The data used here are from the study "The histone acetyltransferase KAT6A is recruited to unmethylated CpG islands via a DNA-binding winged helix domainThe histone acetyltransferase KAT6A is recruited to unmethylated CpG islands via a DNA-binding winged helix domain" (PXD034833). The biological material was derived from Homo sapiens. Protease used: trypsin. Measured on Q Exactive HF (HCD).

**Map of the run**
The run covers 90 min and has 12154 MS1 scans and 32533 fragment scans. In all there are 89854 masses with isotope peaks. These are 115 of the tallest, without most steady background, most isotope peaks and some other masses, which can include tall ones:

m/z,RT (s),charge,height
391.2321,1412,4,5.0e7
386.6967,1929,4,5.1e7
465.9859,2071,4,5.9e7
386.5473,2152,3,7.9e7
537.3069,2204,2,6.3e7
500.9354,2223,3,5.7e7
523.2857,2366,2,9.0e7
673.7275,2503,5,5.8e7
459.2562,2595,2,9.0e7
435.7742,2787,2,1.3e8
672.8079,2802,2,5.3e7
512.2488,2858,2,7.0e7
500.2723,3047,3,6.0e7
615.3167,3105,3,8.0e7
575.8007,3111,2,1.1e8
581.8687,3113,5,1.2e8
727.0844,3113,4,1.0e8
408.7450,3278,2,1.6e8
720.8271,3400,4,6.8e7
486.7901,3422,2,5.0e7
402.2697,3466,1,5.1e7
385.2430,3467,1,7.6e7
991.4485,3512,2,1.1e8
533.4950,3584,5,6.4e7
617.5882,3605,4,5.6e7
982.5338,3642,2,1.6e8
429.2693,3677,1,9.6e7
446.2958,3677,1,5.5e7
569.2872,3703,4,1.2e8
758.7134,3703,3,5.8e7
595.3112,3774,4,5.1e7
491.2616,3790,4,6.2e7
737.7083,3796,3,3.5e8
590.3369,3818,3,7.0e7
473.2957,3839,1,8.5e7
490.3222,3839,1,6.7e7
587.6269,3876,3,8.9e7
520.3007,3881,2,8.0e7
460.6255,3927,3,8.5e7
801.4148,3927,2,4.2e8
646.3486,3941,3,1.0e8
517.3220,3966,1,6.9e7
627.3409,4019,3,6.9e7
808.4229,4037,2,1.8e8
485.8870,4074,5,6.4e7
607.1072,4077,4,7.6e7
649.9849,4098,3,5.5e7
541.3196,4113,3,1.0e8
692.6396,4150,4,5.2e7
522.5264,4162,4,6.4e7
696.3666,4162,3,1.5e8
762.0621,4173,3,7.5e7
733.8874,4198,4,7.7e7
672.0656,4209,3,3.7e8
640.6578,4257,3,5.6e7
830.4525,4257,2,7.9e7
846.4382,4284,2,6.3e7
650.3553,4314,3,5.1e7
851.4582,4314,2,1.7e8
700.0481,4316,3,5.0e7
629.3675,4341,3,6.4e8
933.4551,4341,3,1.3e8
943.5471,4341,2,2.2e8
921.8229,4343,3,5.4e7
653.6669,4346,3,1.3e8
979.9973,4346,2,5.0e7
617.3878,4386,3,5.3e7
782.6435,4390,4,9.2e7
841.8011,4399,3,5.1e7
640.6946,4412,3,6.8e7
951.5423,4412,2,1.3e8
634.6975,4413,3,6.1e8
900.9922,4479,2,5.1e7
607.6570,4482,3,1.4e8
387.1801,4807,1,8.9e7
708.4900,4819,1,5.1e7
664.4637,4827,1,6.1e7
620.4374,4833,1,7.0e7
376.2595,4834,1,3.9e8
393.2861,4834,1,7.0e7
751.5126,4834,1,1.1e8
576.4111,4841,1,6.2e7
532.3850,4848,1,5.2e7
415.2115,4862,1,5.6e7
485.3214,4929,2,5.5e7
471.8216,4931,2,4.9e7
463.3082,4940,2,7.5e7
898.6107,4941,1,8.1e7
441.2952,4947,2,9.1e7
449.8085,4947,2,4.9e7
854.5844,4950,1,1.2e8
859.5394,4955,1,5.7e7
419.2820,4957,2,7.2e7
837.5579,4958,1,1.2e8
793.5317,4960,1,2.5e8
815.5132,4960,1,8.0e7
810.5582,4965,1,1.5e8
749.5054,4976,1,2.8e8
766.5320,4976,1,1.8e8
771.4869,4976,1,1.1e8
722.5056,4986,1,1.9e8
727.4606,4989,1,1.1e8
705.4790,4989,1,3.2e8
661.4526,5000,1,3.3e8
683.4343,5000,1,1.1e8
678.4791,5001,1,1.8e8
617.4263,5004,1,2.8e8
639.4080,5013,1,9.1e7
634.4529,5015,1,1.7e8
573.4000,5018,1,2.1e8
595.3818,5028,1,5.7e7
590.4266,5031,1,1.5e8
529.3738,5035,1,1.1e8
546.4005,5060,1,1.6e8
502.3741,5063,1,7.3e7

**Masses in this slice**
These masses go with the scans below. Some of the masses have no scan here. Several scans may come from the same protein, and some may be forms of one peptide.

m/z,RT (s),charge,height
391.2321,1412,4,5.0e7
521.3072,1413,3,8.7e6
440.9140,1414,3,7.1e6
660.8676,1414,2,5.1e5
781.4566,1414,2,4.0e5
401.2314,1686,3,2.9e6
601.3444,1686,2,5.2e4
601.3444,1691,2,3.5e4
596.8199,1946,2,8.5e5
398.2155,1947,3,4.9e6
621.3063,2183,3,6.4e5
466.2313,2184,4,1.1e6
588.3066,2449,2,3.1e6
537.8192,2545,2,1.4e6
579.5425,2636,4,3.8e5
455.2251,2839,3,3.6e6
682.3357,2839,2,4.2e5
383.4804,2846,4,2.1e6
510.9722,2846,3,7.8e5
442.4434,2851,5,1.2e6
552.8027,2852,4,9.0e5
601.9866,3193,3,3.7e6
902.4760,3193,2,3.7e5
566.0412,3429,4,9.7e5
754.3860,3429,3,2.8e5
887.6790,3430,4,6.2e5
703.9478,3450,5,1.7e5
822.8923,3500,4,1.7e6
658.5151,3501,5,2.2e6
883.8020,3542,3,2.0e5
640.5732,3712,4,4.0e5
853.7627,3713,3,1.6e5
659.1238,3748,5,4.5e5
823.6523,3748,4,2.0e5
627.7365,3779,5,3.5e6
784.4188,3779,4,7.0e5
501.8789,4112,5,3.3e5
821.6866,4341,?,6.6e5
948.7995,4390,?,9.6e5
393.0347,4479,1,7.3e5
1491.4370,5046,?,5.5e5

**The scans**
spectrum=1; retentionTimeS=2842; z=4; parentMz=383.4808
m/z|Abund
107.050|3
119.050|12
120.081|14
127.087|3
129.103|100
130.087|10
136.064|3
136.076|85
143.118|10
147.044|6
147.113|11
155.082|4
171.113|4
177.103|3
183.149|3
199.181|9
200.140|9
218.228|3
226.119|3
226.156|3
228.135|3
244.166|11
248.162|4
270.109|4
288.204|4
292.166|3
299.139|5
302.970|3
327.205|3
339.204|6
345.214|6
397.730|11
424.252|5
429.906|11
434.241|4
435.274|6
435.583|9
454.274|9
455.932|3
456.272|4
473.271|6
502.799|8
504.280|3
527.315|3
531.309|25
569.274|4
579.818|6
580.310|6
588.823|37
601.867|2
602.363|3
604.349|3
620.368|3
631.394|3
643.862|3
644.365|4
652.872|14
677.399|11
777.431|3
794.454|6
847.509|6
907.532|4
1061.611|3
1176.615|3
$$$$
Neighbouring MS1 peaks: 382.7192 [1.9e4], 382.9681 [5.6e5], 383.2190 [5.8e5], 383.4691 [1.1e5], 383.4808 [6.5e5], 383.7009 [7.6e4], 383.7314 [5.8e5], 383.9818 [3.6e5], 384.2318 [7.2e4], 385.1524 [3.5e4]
Hits: {"LLKDGPLYRLNTK": "99%"}
Peak annotations: 127.087 -> internal GP-CO, 129.103 -> y1-H2O+, 130.087 -> y1-NH3+, 136.076 -> imm(Y), 147.113 -> y1+, 155.082 -> internal GP, 199.181 -> a2+, 200.140 -> internal LN-CO, 228.135 -> internal LN, 248.162 -> y2+, 270.109 -> internal DGP, 397.730 -> y6++, 435.583 -> y11+++, 454.274 -> y7++, 473.271 -> y12+++, 502.799 -> y8++, 527.315 -> b5+, 531.309 -> y9++, 579.818 -> y10-H2O++, 580.310 -> y10-NH3++, 588.823 -> y10++, 631.394 -> y5+, 643.862 -> y11-H2O++, 644.365 -> y11-NH3++, 652.872 -> y11++, 777.431 -> y6-NH3+, 794.454 -> y6+, 907.532 -> y7+, 1061.611 -> y9+
Probable co-eluting peptide: YYKNIGLGFKTPK [z=4] - 244.166 -> y2+, 345.214 -> y3+, 569.274 -> b4+, 677.399 -> y6+, 847.509 -> y8+

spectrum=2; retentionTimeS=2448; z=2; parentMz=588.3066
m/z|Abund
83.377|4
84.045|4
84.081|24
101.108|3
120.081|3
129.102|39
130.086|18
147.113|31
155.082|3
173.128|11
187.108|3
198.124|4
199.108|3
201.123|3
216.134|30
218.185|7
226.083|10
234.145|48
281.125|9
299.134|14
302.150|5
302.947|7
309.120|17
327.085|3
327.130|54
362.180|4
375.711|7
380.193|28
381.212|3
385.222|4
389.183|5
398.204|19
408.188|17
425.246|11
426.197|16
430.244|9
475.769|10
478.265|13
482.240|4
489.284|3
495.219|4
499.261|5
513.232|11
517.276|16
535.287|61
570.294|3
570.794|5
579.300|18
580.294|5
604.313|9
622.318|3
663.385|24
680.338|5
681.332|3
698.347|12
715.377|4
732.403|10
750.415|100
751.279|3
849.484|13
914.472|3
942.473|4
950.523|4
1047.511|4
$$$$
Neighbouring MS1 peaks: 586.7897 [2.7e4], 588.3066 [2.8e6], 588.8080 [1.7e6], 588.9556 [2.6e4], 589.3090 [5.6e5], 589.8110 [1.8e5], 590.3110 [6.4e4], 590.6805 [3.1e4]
Hits: {"[Gln->pyro-Glu]-QNTVSKGPFSK": "99%"}
Peak annotations: 84.045 -> a1+, 84.081 -> imm(K-NH3), 101.108 -> imm(K), 120.081 -> imm(F), 129.102 -> y1-H2O+, 130.086 -> y1-NH3+, 147.113 -> y1+, 155.082 -> internal GP, 173.128 -> internal TV-CO, 187.108 -> internal VS, 201.123 -> internal TV, 216.134 -> y2-H2O+, 226.083 -> b2+, 234.145 -> y2+, 299.134 -> a3+, 302.150 -> internal GPF, 309.120 -> b3-H2O+, 327.130 -> b3+, 375.711 -> y7++, 381.212 -> y3+, 389.183 -> internal GPFS, 398.204 -> b8++, 408.188 -> b4-H2O+, 425.246 -> y8++, 426.197 -> b4+, 430.244 -> internal KGPF, 475.769 -> y9++, 478.265 -> y4+, 495.219 -> b5-H2O+, 513.232 -> b5+, 517.276 -> y5-H2O+, 535.287 -> y5+, 579.300 -> precursor-H2O++, 663.385 -> y6+, 680.338 -> b7-H2O+, 698.347 -> b7+, 732.403 -> y7-H2O+, 750.415 -> y7+, 849.484 -> y8+, 914.472 -> a9+, 942.473 -> b9+, 950.523 -> y9+

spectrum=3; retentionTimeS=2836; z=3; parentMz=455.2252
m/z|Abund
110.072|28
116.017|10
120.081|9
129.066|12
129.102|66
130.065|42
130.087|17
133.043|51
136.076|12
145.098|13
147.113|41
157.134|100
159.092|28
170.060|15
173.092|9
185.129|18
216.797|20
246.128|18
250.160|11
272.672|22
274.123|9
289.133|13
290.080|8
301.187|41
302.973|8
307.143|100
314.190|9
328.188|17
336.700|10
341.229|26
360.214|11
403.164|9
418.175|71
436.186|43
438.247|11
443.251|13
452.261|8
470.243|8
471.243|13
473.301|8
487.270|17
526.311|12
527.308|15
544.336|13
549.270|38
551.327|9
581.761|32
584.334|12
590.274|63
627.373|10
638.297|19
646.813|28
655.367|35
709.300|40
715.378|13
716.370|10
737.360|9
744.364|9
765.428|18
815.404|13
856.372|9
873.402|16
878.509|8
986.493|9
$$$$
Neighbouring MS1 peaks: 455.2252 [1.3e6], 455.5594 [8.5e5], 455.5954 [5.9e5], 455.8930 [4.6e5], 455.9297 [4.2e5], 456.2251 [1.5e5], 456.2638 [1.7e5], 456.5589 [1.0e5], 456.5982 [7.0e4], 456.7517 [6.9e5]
Hits: {"ALRWQC[Carbamidomethyl]IEC[Carbamidomethyl]K": "99%"}
Peak annotations: 129.102 -> y1-H2O+, 130.087 -> y1-NH3+, 133.043 -> imm(C(cam)), 147.113 -> y1+, 157.134 -> a2+, 159.092 -> imm(W), 185.129 -> b2+, 246.128 -> internal C[Carbamidomethyl]I-CO, 274.123 -> internal C[Carbamidomethyl]I, 289.133 -> y2-H2O+, 290.080 -> internal EC[Carbamidomethyl], 307.143 -> y2+, 328.188 -> b5++, 341.229 -> b3+, 403.164 -> internal C[Carbamidomethyl]IE, 418.175 -> y3-H2O+, 436.186 -> y3+, 471.243 -> internal RWQ, 527.308 -> b4+, 549.270 -> y4+, 581.761 -> y8-NH3++, 584.334 -> internal LRWQ, 590.274 -> y8++, 627.373 -> a5+, 638.297 -> y9-NH3++, 646.813 -> y9++, 655.367 -> b5+, 709.300 -> y5+, 815.404 -> b6+
Probable co-eluting peptide: KQMVIDVLHPGK [z=3] - 301.187 -> y3+, 438.247 -> y4+, 487.270 -> b4+, 551.327 -> y5+, 715.378 -> b6+, 765.428 -> y7+, 878.509 -> y8+

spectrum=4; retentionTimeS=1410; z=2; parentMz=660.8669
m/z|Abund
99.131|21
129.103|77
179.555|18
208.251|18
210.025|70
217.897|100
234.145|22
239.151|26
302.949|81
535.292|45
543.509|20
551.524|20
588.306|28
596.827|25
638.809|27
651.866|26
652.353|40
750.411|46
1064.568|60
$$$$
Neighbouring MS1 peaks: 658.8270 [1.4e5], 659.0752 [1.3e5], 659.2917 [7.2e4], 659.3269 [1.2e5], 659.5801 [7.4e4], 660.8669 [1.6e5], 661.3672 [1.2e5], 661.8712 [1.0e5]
Relative to scan 2, this peptide measures about 145.12 Da heavier. Recurring here: that scan's y2+, y5+ and y7+.
Hits: {"KQNTVSKGPFSK": "90%"}
Peak annotations: 129.103 -> y1-H2O+, 234.145 -> y2+, 239.151 -> b2-H2O+, 535.292 -> y5+, 588.306 -> y11-NH3++, 596.827 -> y11++, 651.866 -> precursor-H2O++, 652.353 -> precursor-NH3++, 750.411 -> y7+, 1064.568 -> y10+

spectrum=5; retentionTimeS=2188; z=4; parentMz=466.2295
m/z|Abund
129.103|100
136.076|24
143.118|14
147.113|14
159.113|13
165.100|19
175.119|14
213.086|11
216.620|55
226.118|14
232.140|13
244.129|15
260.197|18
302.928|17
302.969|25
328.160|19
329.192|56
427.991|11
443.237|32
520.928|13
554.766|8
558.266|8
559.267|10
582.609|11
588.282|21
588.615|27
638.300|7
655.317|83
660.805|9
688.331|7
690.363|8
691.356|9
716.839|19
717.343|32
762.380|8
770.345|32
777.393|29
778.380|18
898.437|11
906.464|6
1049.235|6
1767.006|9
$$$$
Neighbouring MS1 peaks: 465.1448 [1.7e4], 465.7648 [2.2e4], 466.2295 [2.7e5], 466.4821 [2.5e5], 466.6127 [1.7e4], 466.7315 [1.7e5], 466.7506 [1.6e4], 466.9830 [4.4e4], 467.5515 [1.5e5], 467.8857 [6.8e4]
Hits: {"VSN[Deamidated]KGLNSYKDPDNPGR": "85%"}
Peak annotations: 136.076 -> imm(Y), 159.113 -> a2+, 165.100 -> y3++, 175.119 -> y1+, 213.086 -> internal DP, 232.140 -> y2+, 244.129 -> b5++, 328.160 -> y6++, 329.192 -> y3+, 443.237 -> y4+, 520.928 -> y14+++, 558.266 -> y5+, 559.267 -> y15+++, 588.282 -> y16+++, 588.615 -> y16+++ iso1, 655.317 -> y6+, 688.331 -> y12++, 716.839 -> y13++, 717.343 -> y13++ iso1, 770.345 -> y7+, 898.437 -> y8+

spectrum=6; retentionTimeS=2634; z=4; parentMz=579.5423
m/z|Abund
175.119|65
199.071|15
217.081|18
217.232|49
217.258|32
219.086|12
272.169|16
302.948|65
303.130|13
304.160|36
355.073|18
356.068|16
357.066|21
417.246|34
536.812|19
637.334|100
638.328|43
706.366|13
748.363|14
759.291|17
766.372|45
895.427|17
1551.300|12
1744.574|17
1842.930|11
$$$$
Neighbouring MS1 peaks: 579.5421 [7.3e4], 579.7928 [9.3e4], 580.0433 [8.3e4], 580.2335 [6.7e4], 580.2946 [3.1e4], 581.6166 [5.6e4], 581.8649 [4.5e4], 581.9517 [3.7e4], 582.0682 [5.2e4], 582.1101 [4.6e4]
Hits: {"RKITLSSQSASSSSEEGYLER": "90%"}
Peak annotations: 175.119 -> y1+, 199.071 -> internal SE-H2O, 217.081 -> internal SE, 303.130 -> internal SSQ, 304.160 -> y2+, 417.246 -> y3+, 536.812 -> b10++, 637.334 -> y5+, 748.363 -> y6-H2O+, 766.372 -> y6+, 895.427 -> y7+

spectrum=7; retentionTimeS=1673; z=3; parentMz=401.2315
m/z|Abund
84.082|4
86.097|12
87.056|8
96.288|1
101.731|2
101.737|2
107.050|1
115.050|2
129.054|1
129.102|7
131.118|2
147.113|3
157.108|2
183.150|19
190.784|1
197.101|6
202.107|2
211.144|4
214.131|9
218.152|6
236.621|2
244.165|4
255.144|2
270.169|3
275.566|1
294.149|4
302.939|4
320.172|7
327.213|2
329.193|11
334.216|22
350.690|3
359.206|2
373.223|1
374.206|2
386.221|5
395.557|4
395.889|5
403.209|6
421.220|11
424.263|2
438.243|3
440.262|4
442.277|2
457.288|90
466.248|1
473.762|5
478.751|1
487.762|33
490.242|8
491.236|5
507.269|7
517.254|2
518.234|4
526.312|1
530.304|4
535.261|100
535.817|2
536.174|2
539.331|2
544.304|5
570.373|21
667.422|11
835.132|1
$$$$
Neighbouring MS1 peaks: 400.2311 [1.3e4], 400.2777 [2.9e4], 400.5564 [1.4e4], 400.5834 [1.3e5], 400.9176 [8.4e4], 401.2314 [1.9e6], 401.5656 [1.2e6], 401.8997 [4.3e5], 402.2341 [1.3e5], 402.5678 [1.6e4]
Hits: {"RYTNPIGRPK": "99%"}
Peak annotations: 84.082 -> imm(K-NH3), 86.097 -> imm(L/I), 87.056 -> imm(N), 129.102 -> y1-H2O+, 147.113 -> y1+, 183.150 -> internal PI-CO, 202.107 -> b3-H2O++, 211.144 -> internal PI, 214.131 -> internal GR, 244.165 -> y2+, 320.172 -> b2+, 327.213 -> internal IGR, 334.216 -> y6++, 395.557 -> precursor-NH3+++, 395.889 -> precursor-NH3+++ iso1, 403.209 -> b3-H2O+, 421.220 -> b3+, 440.262 -> y4-NH3+, 457.288 -> y4+, 507.269 -> a4+, 517.254 -> b4-H2O+, 518.234 -> b4-NH3+, 535.261 -> b4+, 570.373 -> y5+, 667.422 -> y6+

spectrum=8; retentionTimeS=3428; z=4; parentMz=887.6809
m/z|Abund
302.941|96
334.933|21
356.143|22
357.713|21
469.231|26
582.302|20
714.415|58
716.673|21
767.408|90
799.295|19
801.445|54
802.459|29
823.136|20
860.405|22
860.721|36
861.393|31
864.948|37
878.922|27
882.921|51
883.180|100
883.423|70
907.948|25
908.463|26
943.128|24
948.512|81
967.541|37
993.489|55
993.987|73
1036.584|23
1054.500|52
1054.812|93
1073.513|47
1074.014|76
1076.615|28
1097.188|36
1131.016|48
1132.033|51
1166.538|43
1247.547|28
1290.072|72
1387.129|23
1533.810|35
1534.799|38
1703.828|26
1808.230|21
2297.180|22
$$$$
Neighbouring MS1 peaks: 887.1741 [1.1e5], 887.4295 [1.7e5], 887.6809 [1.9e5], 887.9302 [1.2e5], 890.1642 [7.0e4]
Hits: {"EKKPEELISC[Carbamidomethyl]ADC[Carbamidomethyl]GNSGHPSC[Carbamidomethyl]LKFSPELTVR at M+2": "90%"}
Peak annotations: 356.143 -> internal PEE, 357.713 -> y6++, 469.231 -> internal PEEL, 714.415 -> y6+, 767.408 -> y13++, 801.445 -> y7+, 882.921 -> precursor-NH3++++, 883.180 -> precursor-NH3++++ iso1, 883.423 -> precursor-NH3++++ iso2, 907.948 -> y16++, 948.512 -> y8+, 967.541 -> b8+, 993.489 -> y18++, 993.987 -> y18++ iso1, 1036.584 -> b9-H2O+, 1073.513 -> y19++, 1074.014 -> y19++ iso1, 1076.615 -> y9+, 1131.016 -> y20++, 1166.538 -> y21++, 1290.072 -> y23++, 1533.810 -> y13+

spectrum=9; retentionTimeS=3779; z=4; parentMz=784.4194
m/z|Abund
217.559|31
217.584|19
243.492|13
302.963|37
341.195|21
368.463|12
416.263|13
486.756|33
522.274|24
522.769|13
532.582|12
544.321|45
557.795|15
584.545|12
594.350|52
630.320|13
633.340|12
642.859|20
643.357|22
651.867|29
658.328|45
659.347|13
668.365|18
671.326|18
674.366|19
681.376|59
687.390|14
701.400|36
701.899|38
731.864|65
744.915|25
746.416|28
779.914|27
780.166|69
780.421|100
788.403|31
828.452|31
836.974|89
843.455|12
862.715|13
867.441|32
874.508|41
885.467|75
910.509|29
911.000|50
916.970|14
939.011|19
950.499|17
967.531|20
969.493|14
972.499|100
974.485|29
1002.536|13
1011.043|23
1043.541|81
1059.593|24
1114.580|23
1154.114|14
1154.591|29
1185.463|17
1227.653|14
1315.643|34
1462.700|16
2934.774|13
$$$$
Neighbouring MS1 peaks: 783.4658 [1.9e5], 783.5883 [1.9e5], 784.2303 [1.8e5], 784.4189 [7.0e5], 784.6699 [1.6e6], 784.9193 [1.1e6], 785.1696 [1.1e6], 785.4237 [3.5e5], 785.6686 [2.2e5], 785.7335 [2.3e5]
Hits: {"SIERFLKGQKDVSALFGGSAASGFHQQLR": "99%"}
Peak annotations: 341.195 -> y5++, 416.263 -> y3+, 486.756 -> y8++, 522.274 -> y9++, 544.321 -> y4+, 557.795 -> y10++, 594.350 -> b10++, 633.340 -> b5+, 642.859 -> b11-H2O++, 643.357 -> b11-NH3++, 651.867 -> b11++, 658.328 -> y13++, 674.366 -> b19+++, 681.376 -> y5+, 701.400 -> b12++, 701.899 -> b12++ iso1, 731.864 -> y14++, 744.915 -> b13++, 746.416 -> b6+, 779.914 -> precursor-H2O++++, 780.166 -> precursor-NH3++++, 780.421 -> b14++, 788.403 -> y15++, 828.452 -> y6+, 836.974 -> b15++, 867.441 -> y17++, 874.508 -> b7+, 885.467 -> y7+, 910.509 -> b16++, 916.970 -> y18++, 939.011 -> b17++, 967.531 -> b18++, 972.499 -> y8+, 974.485 -> y19++, 1002.536 -> b19-NH3++, 1011.043 -> b19++, 1043.541 -> y9+, 1059.593 -> b9+, 1114.580 -> y10+, 1154.114 -> b23++, 1227.653 -> b24++, 1315.643 -> y13+, 1462.700 -> y14+

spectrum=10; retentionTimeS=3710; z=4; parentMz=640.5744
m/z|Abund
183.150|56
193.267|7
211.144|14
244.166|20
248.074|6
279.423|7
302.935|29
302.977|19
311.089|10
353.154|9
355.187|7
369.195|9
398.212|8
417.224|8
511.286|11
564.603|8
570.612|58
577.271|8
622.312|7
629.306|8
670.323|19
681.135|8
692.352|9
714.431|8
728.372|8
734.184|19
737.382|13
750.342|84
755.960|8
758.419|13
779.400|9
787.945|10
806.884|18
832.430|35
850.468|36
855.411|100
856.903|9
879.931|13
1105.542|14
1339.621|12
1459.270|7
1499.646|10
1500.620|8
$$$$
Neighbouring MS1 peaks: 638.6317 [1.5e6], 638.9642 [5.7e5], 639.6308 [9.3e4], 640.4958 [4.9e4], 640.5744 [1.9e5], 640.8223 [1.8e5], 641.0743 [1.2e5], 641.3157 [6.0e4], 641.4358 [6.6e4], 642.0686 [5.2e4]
Hits: {"DKPVAEPIPIC[Carbamidomethyl]SFC[Carbamidomethyl]LGTKEQNR": "90%"}
Peak annotations: 183.150 -> internal PI-CO, 211.144 -> internal PI, 369.195 -> b7++, 417.224 -> y3+, 511.286 -> b5+, 570.612 -> y14+++, 622.312 -> b6-H2O+, 670.323 -> y11++, 737.382 -> b7+, 750.342 -> y12++, 806.884 -> y13++, 832.430 -> y7+, 850.468 -> b8+, 855.411 -> y14++, 1105.542 -> y9+

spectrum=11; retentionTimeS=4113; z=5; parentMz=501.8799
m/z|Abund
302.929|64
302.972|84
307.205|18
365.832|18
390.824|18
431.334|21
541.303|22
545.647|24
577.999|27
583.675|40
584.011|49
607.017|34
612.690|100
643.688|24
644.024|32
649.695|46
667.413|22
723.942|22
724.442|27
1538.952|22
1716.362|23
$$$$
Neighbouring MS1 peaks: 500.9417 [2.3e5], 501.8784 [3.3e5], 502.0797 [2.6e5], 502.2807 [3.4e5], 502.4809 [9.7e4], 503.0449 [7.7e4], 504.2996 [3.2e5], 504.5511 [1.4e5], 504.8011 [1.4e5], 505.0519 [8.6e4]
Hits: {"AVEGLAESGGSTLKSIERFLKGQK": "60%"}
Peak annotations: 541.303 -> b6+, 583.675 -> y16+++, 584.011 -> y16+++ iso1, 612.690 -> y17+++, 667.413 -> y11++, 723.942 -> y12++, 724.442 -> y12++ iso1

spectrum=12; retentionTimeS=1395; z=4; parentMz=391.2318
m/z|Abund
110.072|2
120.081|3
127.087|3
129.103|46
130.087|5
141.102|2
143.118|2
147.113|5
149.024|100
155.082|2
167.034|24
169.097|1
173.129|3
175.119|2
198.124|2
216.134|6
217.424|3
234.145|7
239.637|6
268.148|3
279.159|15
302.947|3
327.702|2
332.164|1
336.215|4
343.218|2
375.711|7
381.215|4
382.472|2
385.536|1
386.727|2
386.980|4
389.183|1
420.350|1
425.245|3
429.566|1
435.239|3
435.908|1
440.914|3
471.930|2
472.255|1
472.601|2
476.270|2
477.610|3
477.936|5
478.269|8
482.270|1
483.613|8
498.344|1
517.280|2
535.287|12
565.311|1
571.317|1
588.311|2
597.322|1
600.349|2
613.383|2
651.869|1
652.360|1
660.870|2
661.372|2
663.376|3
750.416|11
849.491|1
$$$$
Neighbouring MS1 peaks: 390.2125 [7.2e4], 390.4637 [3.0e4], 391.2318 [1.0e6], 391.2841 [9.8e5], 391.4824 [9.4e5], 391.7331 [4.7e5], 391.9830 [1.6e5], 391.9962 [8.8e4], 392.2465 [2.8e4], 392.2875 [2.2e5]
Compared with scan 4, this peptide measures about 241.18 Da heavier. Shared peaks include scan 4's y2+, y5+ and y7+.
Hits: {"LKKQNTVSKGPFSK": "99%"}
Peak annotations: 120.081 -> imm(F), 129.103 -> y1-H2O+, 130.087 -> y1-NH3+, 147.113 -> y1+, 216.134 -> y2-H2O+, 234.145 -> y2+, 239.637 -> y4++, 268.148 -> y5++, 343.218 -> b9+++, 375.711 -> y7++, 381.215 -> y3+, 386.727 -> precursor-H2O++++, 386.980 -> precursor-NH3++++, 389.183 -> internal GPFS, 425.245 -> y8++, 440.914 -> y12+++, 472.255 -> internal KQNT, 472.601 -> b13+++, 478.269 -> y4+, 483.613 -> y13+++, 498.344 -> b4+, 517.280 -> y5-H2O+, 535.287 -> y5+, 588.311 -> y11-NH3++, 651.869 -> y12-H2O++, 652.360 -> y12-NH3++, 660.870 -> y12++, 661.372 -> y12++ iso1, 663.376 -> y6+, 750.416 -> y7+, 849.491 -> y8+

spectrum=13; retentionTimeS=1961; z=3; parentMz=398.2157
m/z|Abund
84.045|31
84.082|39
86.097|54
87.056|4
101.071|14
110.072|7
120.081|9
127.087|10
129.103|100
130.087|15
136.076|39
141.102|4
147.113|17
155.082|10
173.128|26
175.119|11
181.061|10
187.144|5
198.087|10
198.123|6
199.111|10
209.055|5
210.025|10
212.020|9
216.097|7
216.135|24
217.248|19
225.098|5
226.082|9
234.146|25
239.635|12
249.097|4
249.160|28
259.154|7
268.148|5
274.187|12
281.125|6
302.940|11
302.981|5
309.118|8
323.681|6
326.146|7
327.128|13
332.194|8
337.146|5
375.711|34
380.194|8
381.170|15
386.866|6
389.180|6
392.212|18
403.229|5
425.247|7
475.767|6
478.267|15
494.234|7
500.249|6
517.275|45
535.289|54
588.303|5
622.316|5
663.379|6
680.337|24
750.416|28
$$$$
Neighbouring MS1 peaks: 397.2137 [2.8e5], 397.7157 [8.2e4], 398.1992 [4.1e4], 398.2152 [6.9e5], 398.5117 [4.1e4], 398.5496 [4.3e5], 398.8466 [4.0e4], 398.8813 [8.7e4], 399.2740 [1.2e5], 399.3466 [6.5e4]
Against scan 2, this peptide measures about 17.03 Da heavier. The peaks in common include that scan's y2+, y4+, y5+, y6+, y7+, y7++, y8++ and y9++.
Hits: {"QNTVSKGPFSK": "99%"}
Peak annotations: 84.045 -> imm(Q-NH3), 84.082 -> imm(K-NH3), 87.056 -> imm(N), 101.071 -> a1+, 120.081 -> imm(F), 129.103 -> y1-H2O+, 130.087 -> y1-NH3+, 147.113 -> y1+, 216.135 -> y2-H2O+, 225.098 -> b2-H2O+, 226.082 -> b2-NH3+, 234.146 -> y2+, 239.635 -> y4++, 268.148 -> y5++, 323.681 -> y6-NH3++, 326.146 -> b3-H2O+, 327.128 -> b3-NH3+, 332.194 -> y6++, 375.711 -> y7++, 389.180 -> internal GPFS, 392.212 -> precursor-H2O+++, 425.247 -> y8++, 475.767 -> y9++, 478.267 -> y4+, 517.275 -> y5-H2O+, 535.289 -> y5+, 663.379 -> y6+, 750.416 -> y7+

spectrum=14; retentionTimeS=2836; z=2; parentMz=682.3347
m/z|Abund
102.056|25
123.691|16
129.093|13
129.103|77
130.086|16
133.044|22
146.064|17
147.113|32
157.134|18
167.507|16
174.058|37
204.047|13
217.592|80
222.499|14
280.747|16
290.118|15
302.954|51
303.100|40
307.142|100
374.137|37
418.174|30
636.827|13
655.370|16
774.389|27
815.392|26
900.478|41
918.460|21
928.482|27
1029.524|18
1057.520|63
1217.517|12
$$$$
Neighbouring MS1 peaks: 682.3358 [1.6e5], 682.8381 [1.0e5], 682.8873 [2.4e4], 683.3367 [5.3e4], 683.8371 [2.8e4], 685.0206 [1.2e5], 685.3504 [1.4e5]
Same neutral mass as scan 3, in a different charge state and at about the same time. Shared peaks include that scan's b5+, b6+, y1+ and y2+.
Hits: {"ALRWQC[Carbamidomethyl]IEC[Carbamidomethyl]K": "99%"}
Peak annotations: 102.056 -> imm(E), 129.103 -> y1-H2O+, 130.086 -> y1-NH3+, 133.044 -> imm(C(cam)), 147.113 -> y1+, 157.134 -> a2+, 290.118 -> y2-NH3+, 307.142 -> y2+, 418.174 -> y3-H2O+, 655.370 -> b5+, 815.392 -> b6+, 928.482 -> b7+, 1029.524 -> a8+, 1057.520 -> b8+

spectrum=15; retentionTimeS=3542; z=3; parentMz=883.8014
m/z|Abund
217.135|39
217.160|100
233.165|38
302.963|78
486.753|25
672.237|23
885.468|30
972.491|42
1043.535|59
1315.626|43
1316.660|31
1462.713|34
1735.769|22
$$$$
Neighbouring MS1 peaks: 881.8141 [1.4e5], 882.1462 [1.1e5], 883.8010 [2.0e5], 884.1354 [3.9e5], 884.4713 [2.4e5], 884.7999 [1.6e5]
Compared with scan 9, this peptide measures about 485.27 Da lighter. Recurring here: that scan's y7+, y8+, y8++, y9+ and y14+.
Hits: {"FLKGQKDVSALFGGSAASGFHQQLR": "60%"}
Peak annotations: 233.165 -> a2+, 486.753 -> y8++, 885.468 -> y7+, 972.491 -> y8+, 1043.535 -> y9+, 1462.713 -> y14+

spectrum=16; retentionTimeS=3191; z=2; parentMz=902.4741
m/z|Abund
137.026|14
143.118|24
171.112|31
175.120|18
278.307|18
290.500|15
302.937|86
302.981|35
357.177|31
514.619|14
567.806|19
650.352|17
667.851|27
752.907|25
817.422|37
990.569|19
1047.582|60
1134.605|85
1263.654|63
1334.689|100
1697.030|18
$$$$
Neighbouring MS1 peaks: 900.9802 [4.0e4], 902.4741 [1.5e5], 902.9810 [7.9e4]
Hits: {"AVEGLAESGGSTLKSIER": "99%"}
Peak annotations: 143.118 -> a2+, 171.112 -> b2+, 175.120 -> y1+, 357.177 -> b4+, 567.806 -> y11++, 667.851 -> y13++, 752.907 -> y15++, 817.422 -> y16++, 990.569 -> y9+, 1047.582 -> y10+, 1134.605 -> y11+, 1263.654 -> y12+, 1334.689 -> y13+

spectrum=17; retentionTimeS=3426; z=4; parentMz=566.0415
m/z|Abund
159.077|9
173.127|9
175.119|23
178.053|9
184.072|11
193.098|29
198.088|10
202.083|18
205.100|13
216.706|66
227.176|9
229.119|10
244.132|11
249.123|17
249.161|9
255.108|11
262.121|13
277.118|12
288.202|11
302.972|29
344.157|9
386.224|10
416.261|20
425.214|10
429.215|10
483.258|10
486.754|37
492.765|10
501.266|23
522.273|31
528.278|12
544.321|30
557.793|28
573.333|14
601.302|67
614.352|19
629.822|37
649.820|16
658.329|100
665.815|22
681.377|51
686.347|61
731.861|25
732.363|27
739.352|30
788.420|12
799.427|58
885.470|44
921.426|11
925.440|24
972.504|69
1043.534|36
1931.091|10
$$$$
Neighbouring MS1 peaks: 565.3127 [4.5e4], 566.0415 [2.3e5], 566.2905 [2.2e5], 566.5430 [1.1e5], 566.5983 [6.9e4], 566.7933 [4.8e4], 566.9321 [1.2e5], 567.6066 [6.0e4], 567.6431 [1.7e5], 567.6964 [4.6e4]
Relative to scan 9, the neutral mass is about 873.51 Da lighter. Recurring here: that scan's y8+, y8++, y9+, y9++, y10++, y13++, y14++ and y15++.
Hits: {"GQKDVSALFGGSAASGFHQQLR": "99%"}
Peak annotations: 159.077 -> internal SA, 175.119 -> y1+, 184.072 -> internal GGS-H2O, 202.083 -> internal GGS, 244.132 -> internal KD, 262.121 -> internal FGG, 288.202 -> y2+, 416.261 -> y3+, 429.215 -> b4+, 486.754 -> y8++, 522.273 -> y9++, 528.278 -> b5+, 544.321 -> y4+, 557.793 -> y10++, 601.302 -> y11++, 629.822 -> y12++, 649.820 -> y13-NH3++, 658.329 -> y13++, 681.377 -> y5+, 686.347 -> b7+, 731.861 -> y14++, 732.363 -> y14++ iso1, 788.420 -> y15++, 799.427 -> b8+, 885.470 -> y7+, 972.504 -> y8+, 1043.534 -> y9+

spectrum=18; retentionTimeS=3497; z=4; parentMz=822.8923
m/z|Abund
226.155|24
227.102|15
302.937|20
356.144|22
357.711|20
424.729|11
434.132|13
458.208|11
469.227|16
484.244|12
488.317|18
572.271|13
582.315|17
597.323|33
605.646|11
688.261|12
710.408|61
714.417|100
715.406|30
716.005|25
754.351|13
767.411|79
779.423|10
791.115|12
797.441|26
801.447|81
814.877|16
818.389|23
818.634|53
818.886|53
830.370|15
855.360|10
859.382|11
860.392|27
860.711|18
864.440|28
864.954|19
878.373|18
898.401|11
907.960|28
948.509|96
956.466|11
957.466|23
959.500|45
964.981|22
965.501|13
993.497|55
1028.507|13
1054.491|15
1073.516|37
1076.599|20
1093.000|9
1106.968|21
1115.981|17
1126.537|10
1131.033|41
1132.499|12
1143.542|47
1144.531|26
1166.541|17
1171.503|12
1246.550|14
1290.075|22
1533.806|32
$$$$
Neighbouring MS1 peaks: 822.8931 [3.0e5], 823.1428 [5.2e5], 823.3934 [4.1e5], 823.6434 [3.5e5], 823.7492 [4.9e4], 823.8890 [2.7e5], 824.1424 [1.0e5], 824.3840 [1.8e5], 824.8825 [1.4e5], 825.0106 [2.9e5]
Hits: {"KPEELISC[Carbamidomethyl]ADC[Carbamidomethyl]GNSGHPSC[Carbamidomethyl]LKFSPELTVR": "99%"}
Peak annotations: 226.155 -> b2+, 227.102 -> internal PE, 356.144 -> internal PEE, 357.711 -> y6++, 434.132 -> internal SC[Carbamidomethyl]AD, 458.208 -> internal PSC[Carbamidomethyl]L, 469.227 -> internal PEEL, 484.244 -> b4+, 488.317 -> y4+, 572.271 -> b10++, 582.315 -> internal PEELI, 597.323 -> b5+, 605.646 -> y16+++, 710.408 -> b6+, 714.417 -> y6+, 716.005 -> y19+++, 754.351 -> y20+++, 767.411 -> y13++, 779.423 -> b7-H2O+, 797.441 -> b7+, 801.447 -> y7+, 818.389 -> precursor-H2O++++, 818.634 -> precursor-NH3++++, 818.886 -> precursor-NH3++++ iso1, 860.392 -> y23+++, 864.440 -> y15++, 878.373 -> b16++, 907.960 -> y16++, 948.509 -> y8+, 956.466 -> y17-NH3++, 957.466 -> b8+, 964.981 -> y17++, 993.497 -> y18++, 1028.507 -> b9+, 1073.516 -> y19++, 1076.599 -> y9+, 1106.968 -> b20++, 1131.033 -> y20++, 1143.542 -> b10+, 1166.541 -> y21++, 1246.550 -> y22++, 1290.075 -> y23++, 1533.806 -> y13+

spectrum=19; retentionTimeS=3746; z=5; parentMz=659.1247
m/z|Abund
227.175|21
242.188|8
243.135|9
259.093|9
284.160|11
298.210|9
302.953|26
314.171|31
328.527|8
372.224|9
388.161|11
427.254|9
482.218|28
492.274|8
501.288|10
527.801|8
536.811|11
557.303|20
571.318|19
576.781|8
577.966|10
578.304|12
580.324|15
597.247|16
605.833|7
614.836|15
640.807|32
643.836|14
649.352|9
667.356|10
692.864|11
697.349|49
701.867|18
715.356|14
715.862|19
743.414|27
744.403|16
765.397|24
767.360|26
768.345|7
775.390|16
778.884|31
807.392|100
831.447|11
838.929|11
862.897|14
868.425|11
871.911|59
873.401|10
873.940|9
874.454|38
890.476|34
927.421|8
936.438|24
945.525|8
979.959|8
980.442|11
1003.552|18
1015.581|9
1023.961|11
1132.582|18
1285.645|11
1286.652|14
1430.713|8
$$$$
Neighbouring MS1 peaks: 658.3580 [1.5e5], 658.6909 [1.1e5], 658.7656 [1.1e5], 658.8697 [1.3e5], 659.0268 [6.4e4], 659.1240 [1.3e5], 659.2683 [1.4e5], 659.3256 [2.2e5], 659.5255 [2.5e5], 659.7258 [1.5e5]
Hits: {"RKITLSSQSASSSSEEGYLERIDGLDFC[Carbamidomethyl]R": "90%"}
Peak annotations: 242.188 -> internal KI, 243.135 -> internal LE, 259.093 -> internal EE, 482.218 -> y3+, 501.288 -> b9++, 527.801 -> b10-H2O++, 536.811 -> b10++, 571.318 -> b11-H2O++, 580.324 -> b11++, 597.247 -> y4+, 614.836 -> b12-H2O++, 640.807 -> y10++, 667.356 -> b13++, 697.349 -> y11++, 701.867 -> b14-H2O++, 767.360 -> y6+, 775.390 -> b15++, 778.884 -> y12++, 807.392 -> y13++, 862.897 -> y14-H2O++, 868.425 -> b17++, 871.911 -> y14++, 927.421 -> y15-H2O++, 936.438 -> y15++, 979.959 -> y16++

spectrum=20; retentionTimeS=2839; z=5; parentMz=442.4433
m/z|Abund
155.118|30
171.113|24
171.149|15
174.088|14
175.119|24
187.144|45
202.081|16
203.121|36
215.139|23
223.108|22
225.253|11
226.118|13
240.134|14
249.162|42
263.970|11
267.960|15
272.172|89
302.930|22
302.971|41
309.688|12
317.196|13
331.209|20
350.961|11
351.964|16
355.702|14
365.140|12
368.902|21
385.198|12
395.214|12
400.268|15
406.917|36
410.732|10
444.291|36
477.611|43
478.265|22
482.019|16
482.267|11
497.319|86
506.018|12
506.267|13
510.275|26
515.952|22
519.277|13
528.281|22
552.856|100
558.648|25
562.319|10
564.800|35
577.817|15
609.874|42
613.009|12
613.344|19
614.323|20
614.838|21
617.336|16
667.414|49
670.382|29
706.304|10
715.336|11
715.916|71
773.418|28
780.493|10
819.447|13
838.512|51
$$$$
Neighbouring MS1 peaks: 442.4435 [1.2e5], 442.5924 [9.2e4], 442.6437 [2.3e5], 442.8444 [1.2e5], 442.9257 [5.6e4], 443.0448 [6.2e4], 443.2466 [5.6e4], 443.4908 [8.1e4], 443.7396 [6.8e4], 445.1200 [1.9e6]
Hits: {"GLNSYKDPDNPGRIALPKPR": "99%"}
Peak annotations: 171.113 -> b2+, 174.088 -> internal NS-CO, 175.119 -> y1+, 202.081 -> internal NS, 249.162 -> y4++, 272.172 -> y2+, 368.902 -> y10+++, 400.268 -> y3+, 406.917 -> y11+++, 477.611 -> y13+++, 497.319 -> y4+, 515.952 -> y14+++, 552.856 -> y10++, 558.648 -> y15+++, 609.874 -> y11++, 613.009 -> y16+++, 613.344 -> y16+++ iso1, 715.916 -> y13++, 773.418 -> y14++

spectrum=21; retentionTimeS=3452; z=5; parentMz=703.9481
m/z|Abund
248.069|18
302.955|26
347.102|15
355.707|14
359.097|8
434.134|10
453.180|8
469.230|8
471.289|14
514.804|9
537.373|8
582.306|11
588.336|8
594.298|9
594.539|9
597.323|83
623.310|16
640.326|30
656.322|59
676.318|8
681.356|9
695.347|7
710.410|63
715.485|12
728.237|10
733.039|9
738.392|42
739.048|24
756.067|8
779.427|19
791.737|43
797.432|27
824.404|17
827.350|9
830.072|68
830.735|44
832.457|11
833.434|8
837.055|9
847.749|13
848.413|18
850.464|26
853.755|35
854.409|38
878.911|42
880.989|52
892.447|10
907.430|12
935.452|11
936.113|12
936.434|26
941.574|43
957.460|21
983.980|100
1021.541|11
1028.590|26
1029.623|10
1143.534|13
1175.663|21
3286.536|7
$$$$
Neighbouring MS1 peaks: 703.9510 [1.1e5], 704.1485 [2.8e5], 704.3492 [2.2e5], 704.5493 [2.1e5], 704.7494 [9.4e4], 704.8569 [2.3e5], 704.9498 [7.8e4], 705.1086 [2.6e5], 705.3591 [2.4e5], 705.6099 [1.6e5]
Compared with scan 18, the neutral mass is about 227.16 Da heavier. Shared peaks include that scan's b5+, b6+, b7+, b8+ and b10+. Moved by the same mass, divided by the ion's charge: that scan's y4+ to 715.485 (y6+ here), y6+ to 941.574 (y8+ here), y6++ to 471.289 (y8++ here), y7+ to 1028.590 (y9+ here), y8+ to 1175.663 (y10+ here).
Hits: {"KPEELISC[Carbamidomethyl]ADC[Carbamidomethyl]GNSGHPSC[Carbamidomethyl]LKFSPELTVRVK": "90%"}
Peak annotations: 248.069 -> internal SC[Carbamidomethyl], 347.102 -> internal C[Carbamidomethyl]AD, 355.707 -> b6++, 434.134 -> internal SC[Carbamidomethyl]AD, 469.230 -> internal PEEL, 471.289 -> y8++, 514.804 -> y9++, 588.336 -> y10++, 597.323 -> b5+, 681.356 -> y18+++, 710.410 -> b6+, 715.485 -> y6+, 738.392 -> y20+++, 779.427 -> b7-H2O+, 791.737 -> y21+++, 797.432 -> b7+, 830.072 -> y22+++, 832.457 -> y14++, 853.755 -> y23+++, 880.989 -> y15++, 936.113 -> y25+++, 941.574 -> y8+, 957.460 -> b8+, 1021.541 -> y18++, 1028.590 -> y9+, 1143.534 -> b10+, 1175.663 -> y10+

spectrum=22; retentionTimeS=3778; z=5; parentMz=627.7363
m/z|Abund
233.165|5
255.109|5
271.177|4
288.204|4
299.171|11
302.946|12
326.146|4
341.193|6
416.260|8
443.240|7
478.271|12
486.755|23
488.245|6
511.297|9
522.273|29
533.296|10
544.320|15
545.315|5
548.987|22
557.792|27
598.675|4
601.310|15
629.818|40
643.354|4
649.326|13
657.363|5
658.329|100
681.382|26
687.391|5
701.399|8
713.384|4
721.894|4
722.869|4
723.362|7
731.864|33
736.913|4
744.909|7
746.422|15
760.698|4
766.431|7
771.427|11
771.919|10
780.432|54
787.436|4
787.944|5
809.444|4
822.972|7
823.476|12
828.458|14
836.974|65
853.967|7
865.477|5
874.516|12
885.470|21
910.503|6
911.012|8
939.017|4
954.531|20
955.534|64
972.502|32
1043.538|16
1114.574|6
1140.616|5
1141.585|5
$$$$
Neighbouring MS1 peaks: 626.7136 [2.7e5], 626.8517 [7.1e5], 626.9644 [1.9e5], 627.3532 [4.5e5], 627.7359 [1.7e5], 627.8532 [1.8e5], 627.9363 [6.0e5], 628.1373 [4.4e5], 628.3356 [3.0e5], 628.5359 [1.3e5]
The same neutral mass as scan 9, at another charge and at about the same time. Recurring here: scan 9's y8+, y8++, y9+, y9++, y10+, y10++, y13++ and y14++.
Hits: {"SIERFLKGQKDVSALFGGSAASGFHQQLR": "99%"}
Peak annotations: 271.177 -> y2-NH3+, 288.204 -> y2+, 341.193 -> y5++, 416.260 -> y3+, 443.240 -> y7++, 486.755 -> y8++, 488.245 -> y14+++, 522.273 -> y9++, 544.320 -> y4+, 557.792 -> y10++, 601.310 -> y11++, 629.818 -> y12++, 643.354 -> b11-NH3++, 649.326 -> y13-H2O++, 658.329 -> y13++, 681.382 -> y5+, 701.399 -> b12++, 731.864 -> y14++, 744.909 -> b13++, 746.422 -> b6+, 771.427 -> b14-H2O++, 771.919 -> b14-NH3++, 780.432 -> b14++, 836.974 -> b15++, 874.516 -> b7+, 885.470 -> y7+, 910.503 -> b16++, 911.012 -> b16++ iso1, 939.017 -> b17++, 972.502 -> y8+, 1043.538 -> y9+, 1114.574 -> y10+

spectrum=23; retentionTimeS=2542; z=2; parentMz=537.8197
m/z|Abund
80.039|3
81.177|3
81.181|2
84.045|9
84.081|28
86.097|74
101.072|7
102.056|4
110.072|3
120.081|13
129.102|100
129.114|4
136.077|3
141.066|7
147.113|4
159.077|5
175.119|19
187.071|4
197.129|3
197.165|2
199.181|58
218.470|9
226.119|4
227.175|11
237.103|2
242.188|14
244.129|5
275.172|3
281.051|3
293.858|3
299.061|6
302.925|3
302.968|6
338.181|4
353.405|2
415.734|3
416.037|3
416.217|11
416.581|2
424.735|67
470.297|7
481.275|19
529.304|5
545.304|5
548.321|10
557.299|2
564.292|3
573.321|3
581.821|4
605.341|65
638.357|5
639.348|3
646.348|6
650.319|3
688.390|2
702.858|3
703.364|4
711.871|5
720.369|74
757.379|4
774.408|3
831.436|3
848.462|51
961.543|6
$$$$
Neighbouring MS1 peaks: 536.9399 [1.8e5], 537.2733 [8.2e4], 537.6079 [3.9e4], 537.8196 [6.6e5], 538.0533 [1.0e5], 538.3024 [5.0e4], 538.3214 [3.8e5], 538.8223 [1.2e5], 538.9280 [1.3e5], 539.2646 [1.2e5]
Compared with scan 1, the neutral mass is about 456.27 Da lighter. Shifted by that mass, divided by the ion's charge: scan 1's y5+ to 175.119 (y1+ here), y6+ to 338.181 (y2+ here), y9+ to 605.341 (y5+ here), y11++ to 424.735 (y7++ here).
Hits: {"LLKDGPLYR": "99%"}
Peak annotations: 84.081 -> imm(K-NH3), 86.097 -> imm(L/I), 129.114 -> imm(R), 136.077 -> imm(Y), 175.119 -> y1+, 199.181 -> a2+, 227.175 -> b2+, 242.188 -> internal LK, 244.129 -> internal KD, 338.181 -> y2+, 415.734 -> y7-H2O++, 416.217 -> y7-NH3++, 424.735 -> y7++, 470.297 -> b4+, 481.275 -> y8++, 529.304 -> precursor-NH3++, 548.321 -> y4+, 605.341 -> y5+, 720.369 -> y6+, 831.436 -> y7-NH3+, 848.462 -> y7+, 961.543 -> y8+

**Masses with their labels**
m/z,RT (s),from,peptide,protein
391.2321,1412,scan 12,LKKQNTVSKGPFSK,KAT6A
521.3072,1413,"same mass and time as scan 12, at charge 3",LKKQNTVSKGPFSK,KAT6A
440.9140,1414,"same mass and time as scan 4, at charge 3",KQNTVSKGPFSK,KAT6A
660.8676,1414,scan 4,KQNTVSKGPFSK,KAT6A
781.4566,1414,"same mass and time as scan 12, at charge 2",LKKQNTVSKGPFSK,KAT6A
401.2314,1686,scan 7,RYTNPIGRPK,KAT6A
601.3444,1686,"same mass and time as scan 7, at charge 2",RYTNPIGRPK,KAT6A
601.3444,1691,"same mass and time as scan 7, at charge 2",RYTNPIGRPK,KAT6A
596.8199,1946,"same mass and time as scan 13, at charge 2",QNTVSKGPFSK,KAT6A
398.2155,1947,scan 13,QNTVSKGPFSK,KAT6A
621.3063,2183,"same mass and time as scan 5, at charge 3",VSN[Deamidated]KGLNSYKDPDNPGR,KAT6A
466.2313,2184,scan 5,VSN[Deamidated]KGLNSYKDPDNPGR,KAT6A
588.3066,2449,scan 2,[Gln->pyro-Glu]-QNTVSKGPFSK,KAT6A
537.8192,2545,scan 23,LLKDGPLYR,KAT6A
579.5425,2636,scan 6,RKITLSSQSASSSSEEGYLER,KAT6A
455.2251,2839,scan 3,ALRWQC[Carbamidomethyl]IEC[Carbamidomethyl]K,KAT6A (or a close relative)
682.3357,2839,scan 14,ALRWQC[Carbamidomethyl]IEC[Carbamidomethyl]K,KAT6A (or a close relative)
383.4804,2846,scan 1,LLKDGPLYRLNTK,KAT6A
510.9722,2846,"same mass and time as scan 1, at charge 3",LLKDGPLYRLNTK,KAT6A
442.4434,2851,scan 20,GLNSYKDPDNPGRIALPKPR,KAT6A
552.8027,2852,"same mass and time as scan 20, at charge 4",GLNSYKDPDNPGRIALPKPR,KAT6A
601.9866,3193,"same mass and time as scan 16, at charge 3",AVEGLAESGGSTLKSIER,KAT6A
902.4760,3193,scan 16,AVEGLAESGGSTLKSIER,KAT6A
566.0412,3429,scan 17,GQKDVSALFGGSAASGFHQQLR,KAT6A
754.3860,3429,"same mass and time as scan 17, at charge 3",GQKDVSALFGGSAASGFHQQLR,KAT6A
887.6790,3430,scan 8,EKKPEELISC[Carbamidomethyl]ADC[Carbamidomethyl]GNSGHPSC[Carbamidomethyl]LKFSPELTVR at M+2,KAT6A
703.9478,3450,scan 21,KPEELISC[Carbamidomethyl]ADC[Carbamidomethyl]GNSGHPSC[Carbamidomethyl]LKFSPELTVRVK,KAT6A
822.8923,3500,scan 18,KPEELISC[Carbamidomethyl]ADC[Carbamidomethyl]GNSGHPSC[Carbamidomethyl]LKFSPELTVR,KAT6A
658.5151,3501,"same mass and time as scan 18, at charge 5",KPEELISC[Carbamidomethyl]ADC[Carbamidomethyl]GNSGHPSC[Carbamidomethyl]LKFSPELTVR,KAT6A
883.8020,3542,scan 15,FLKGQKDVSALFGGSAASGFHQQLR (uncertain),"KAT6A, if the peptide is right"
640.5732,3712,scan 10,DKPVAEPIPIC[Carbamidomethyl]SFC[Carbamidomethyl]LGTKEQNR,KAT6A
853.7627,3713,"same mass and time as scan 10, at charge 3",DKPVAEPIPIC[Carbamidomethyl]SFC[Carbamidomethyl]LGTKEQNR,KAT6A
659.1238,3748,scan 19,RKITLSSQSASSSSEEGYLERIDGLDFC[Carbamidomethyl]R,KAT6A
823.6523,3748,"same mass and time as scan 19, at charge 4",RKITLSSQSASSSSEEGYLERIDGLDFC[Carbamidomethyl]R,KAT6A
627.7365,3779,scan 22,SIERFLKGQKDVSALFGGSAASGFHQQLR,KAT6A
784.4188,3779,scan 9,SIERFLKGQKDVSALFGGSAASGFHQQLR,KAT6A
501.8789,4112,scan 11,AVEGLAESGGSTLKSIERFLKGQK (uncertain),"KAT6A, if the peptide is right"
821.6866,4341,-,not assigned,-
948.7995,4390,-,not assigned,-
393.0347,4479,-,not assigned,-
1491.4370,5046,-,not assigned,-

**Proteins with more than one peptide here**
- Scans 1, 2, 3, 4, 5, 6, 7, 8, 9, 10, 12, 13, 14, 16, 17, 18, 19, 20, 21, 22 and 23: 18 peptides of Histone acetyltransferase KAT6A (KAT6A, Q92794). These scans cover residues 63-86, 106-148, 160-172, 199-263, 330-339, 342-355 and 366-394 of its 2004 residues. 1 of the peptides could also come from a close relative. Scans 11 and 15 may belong here too.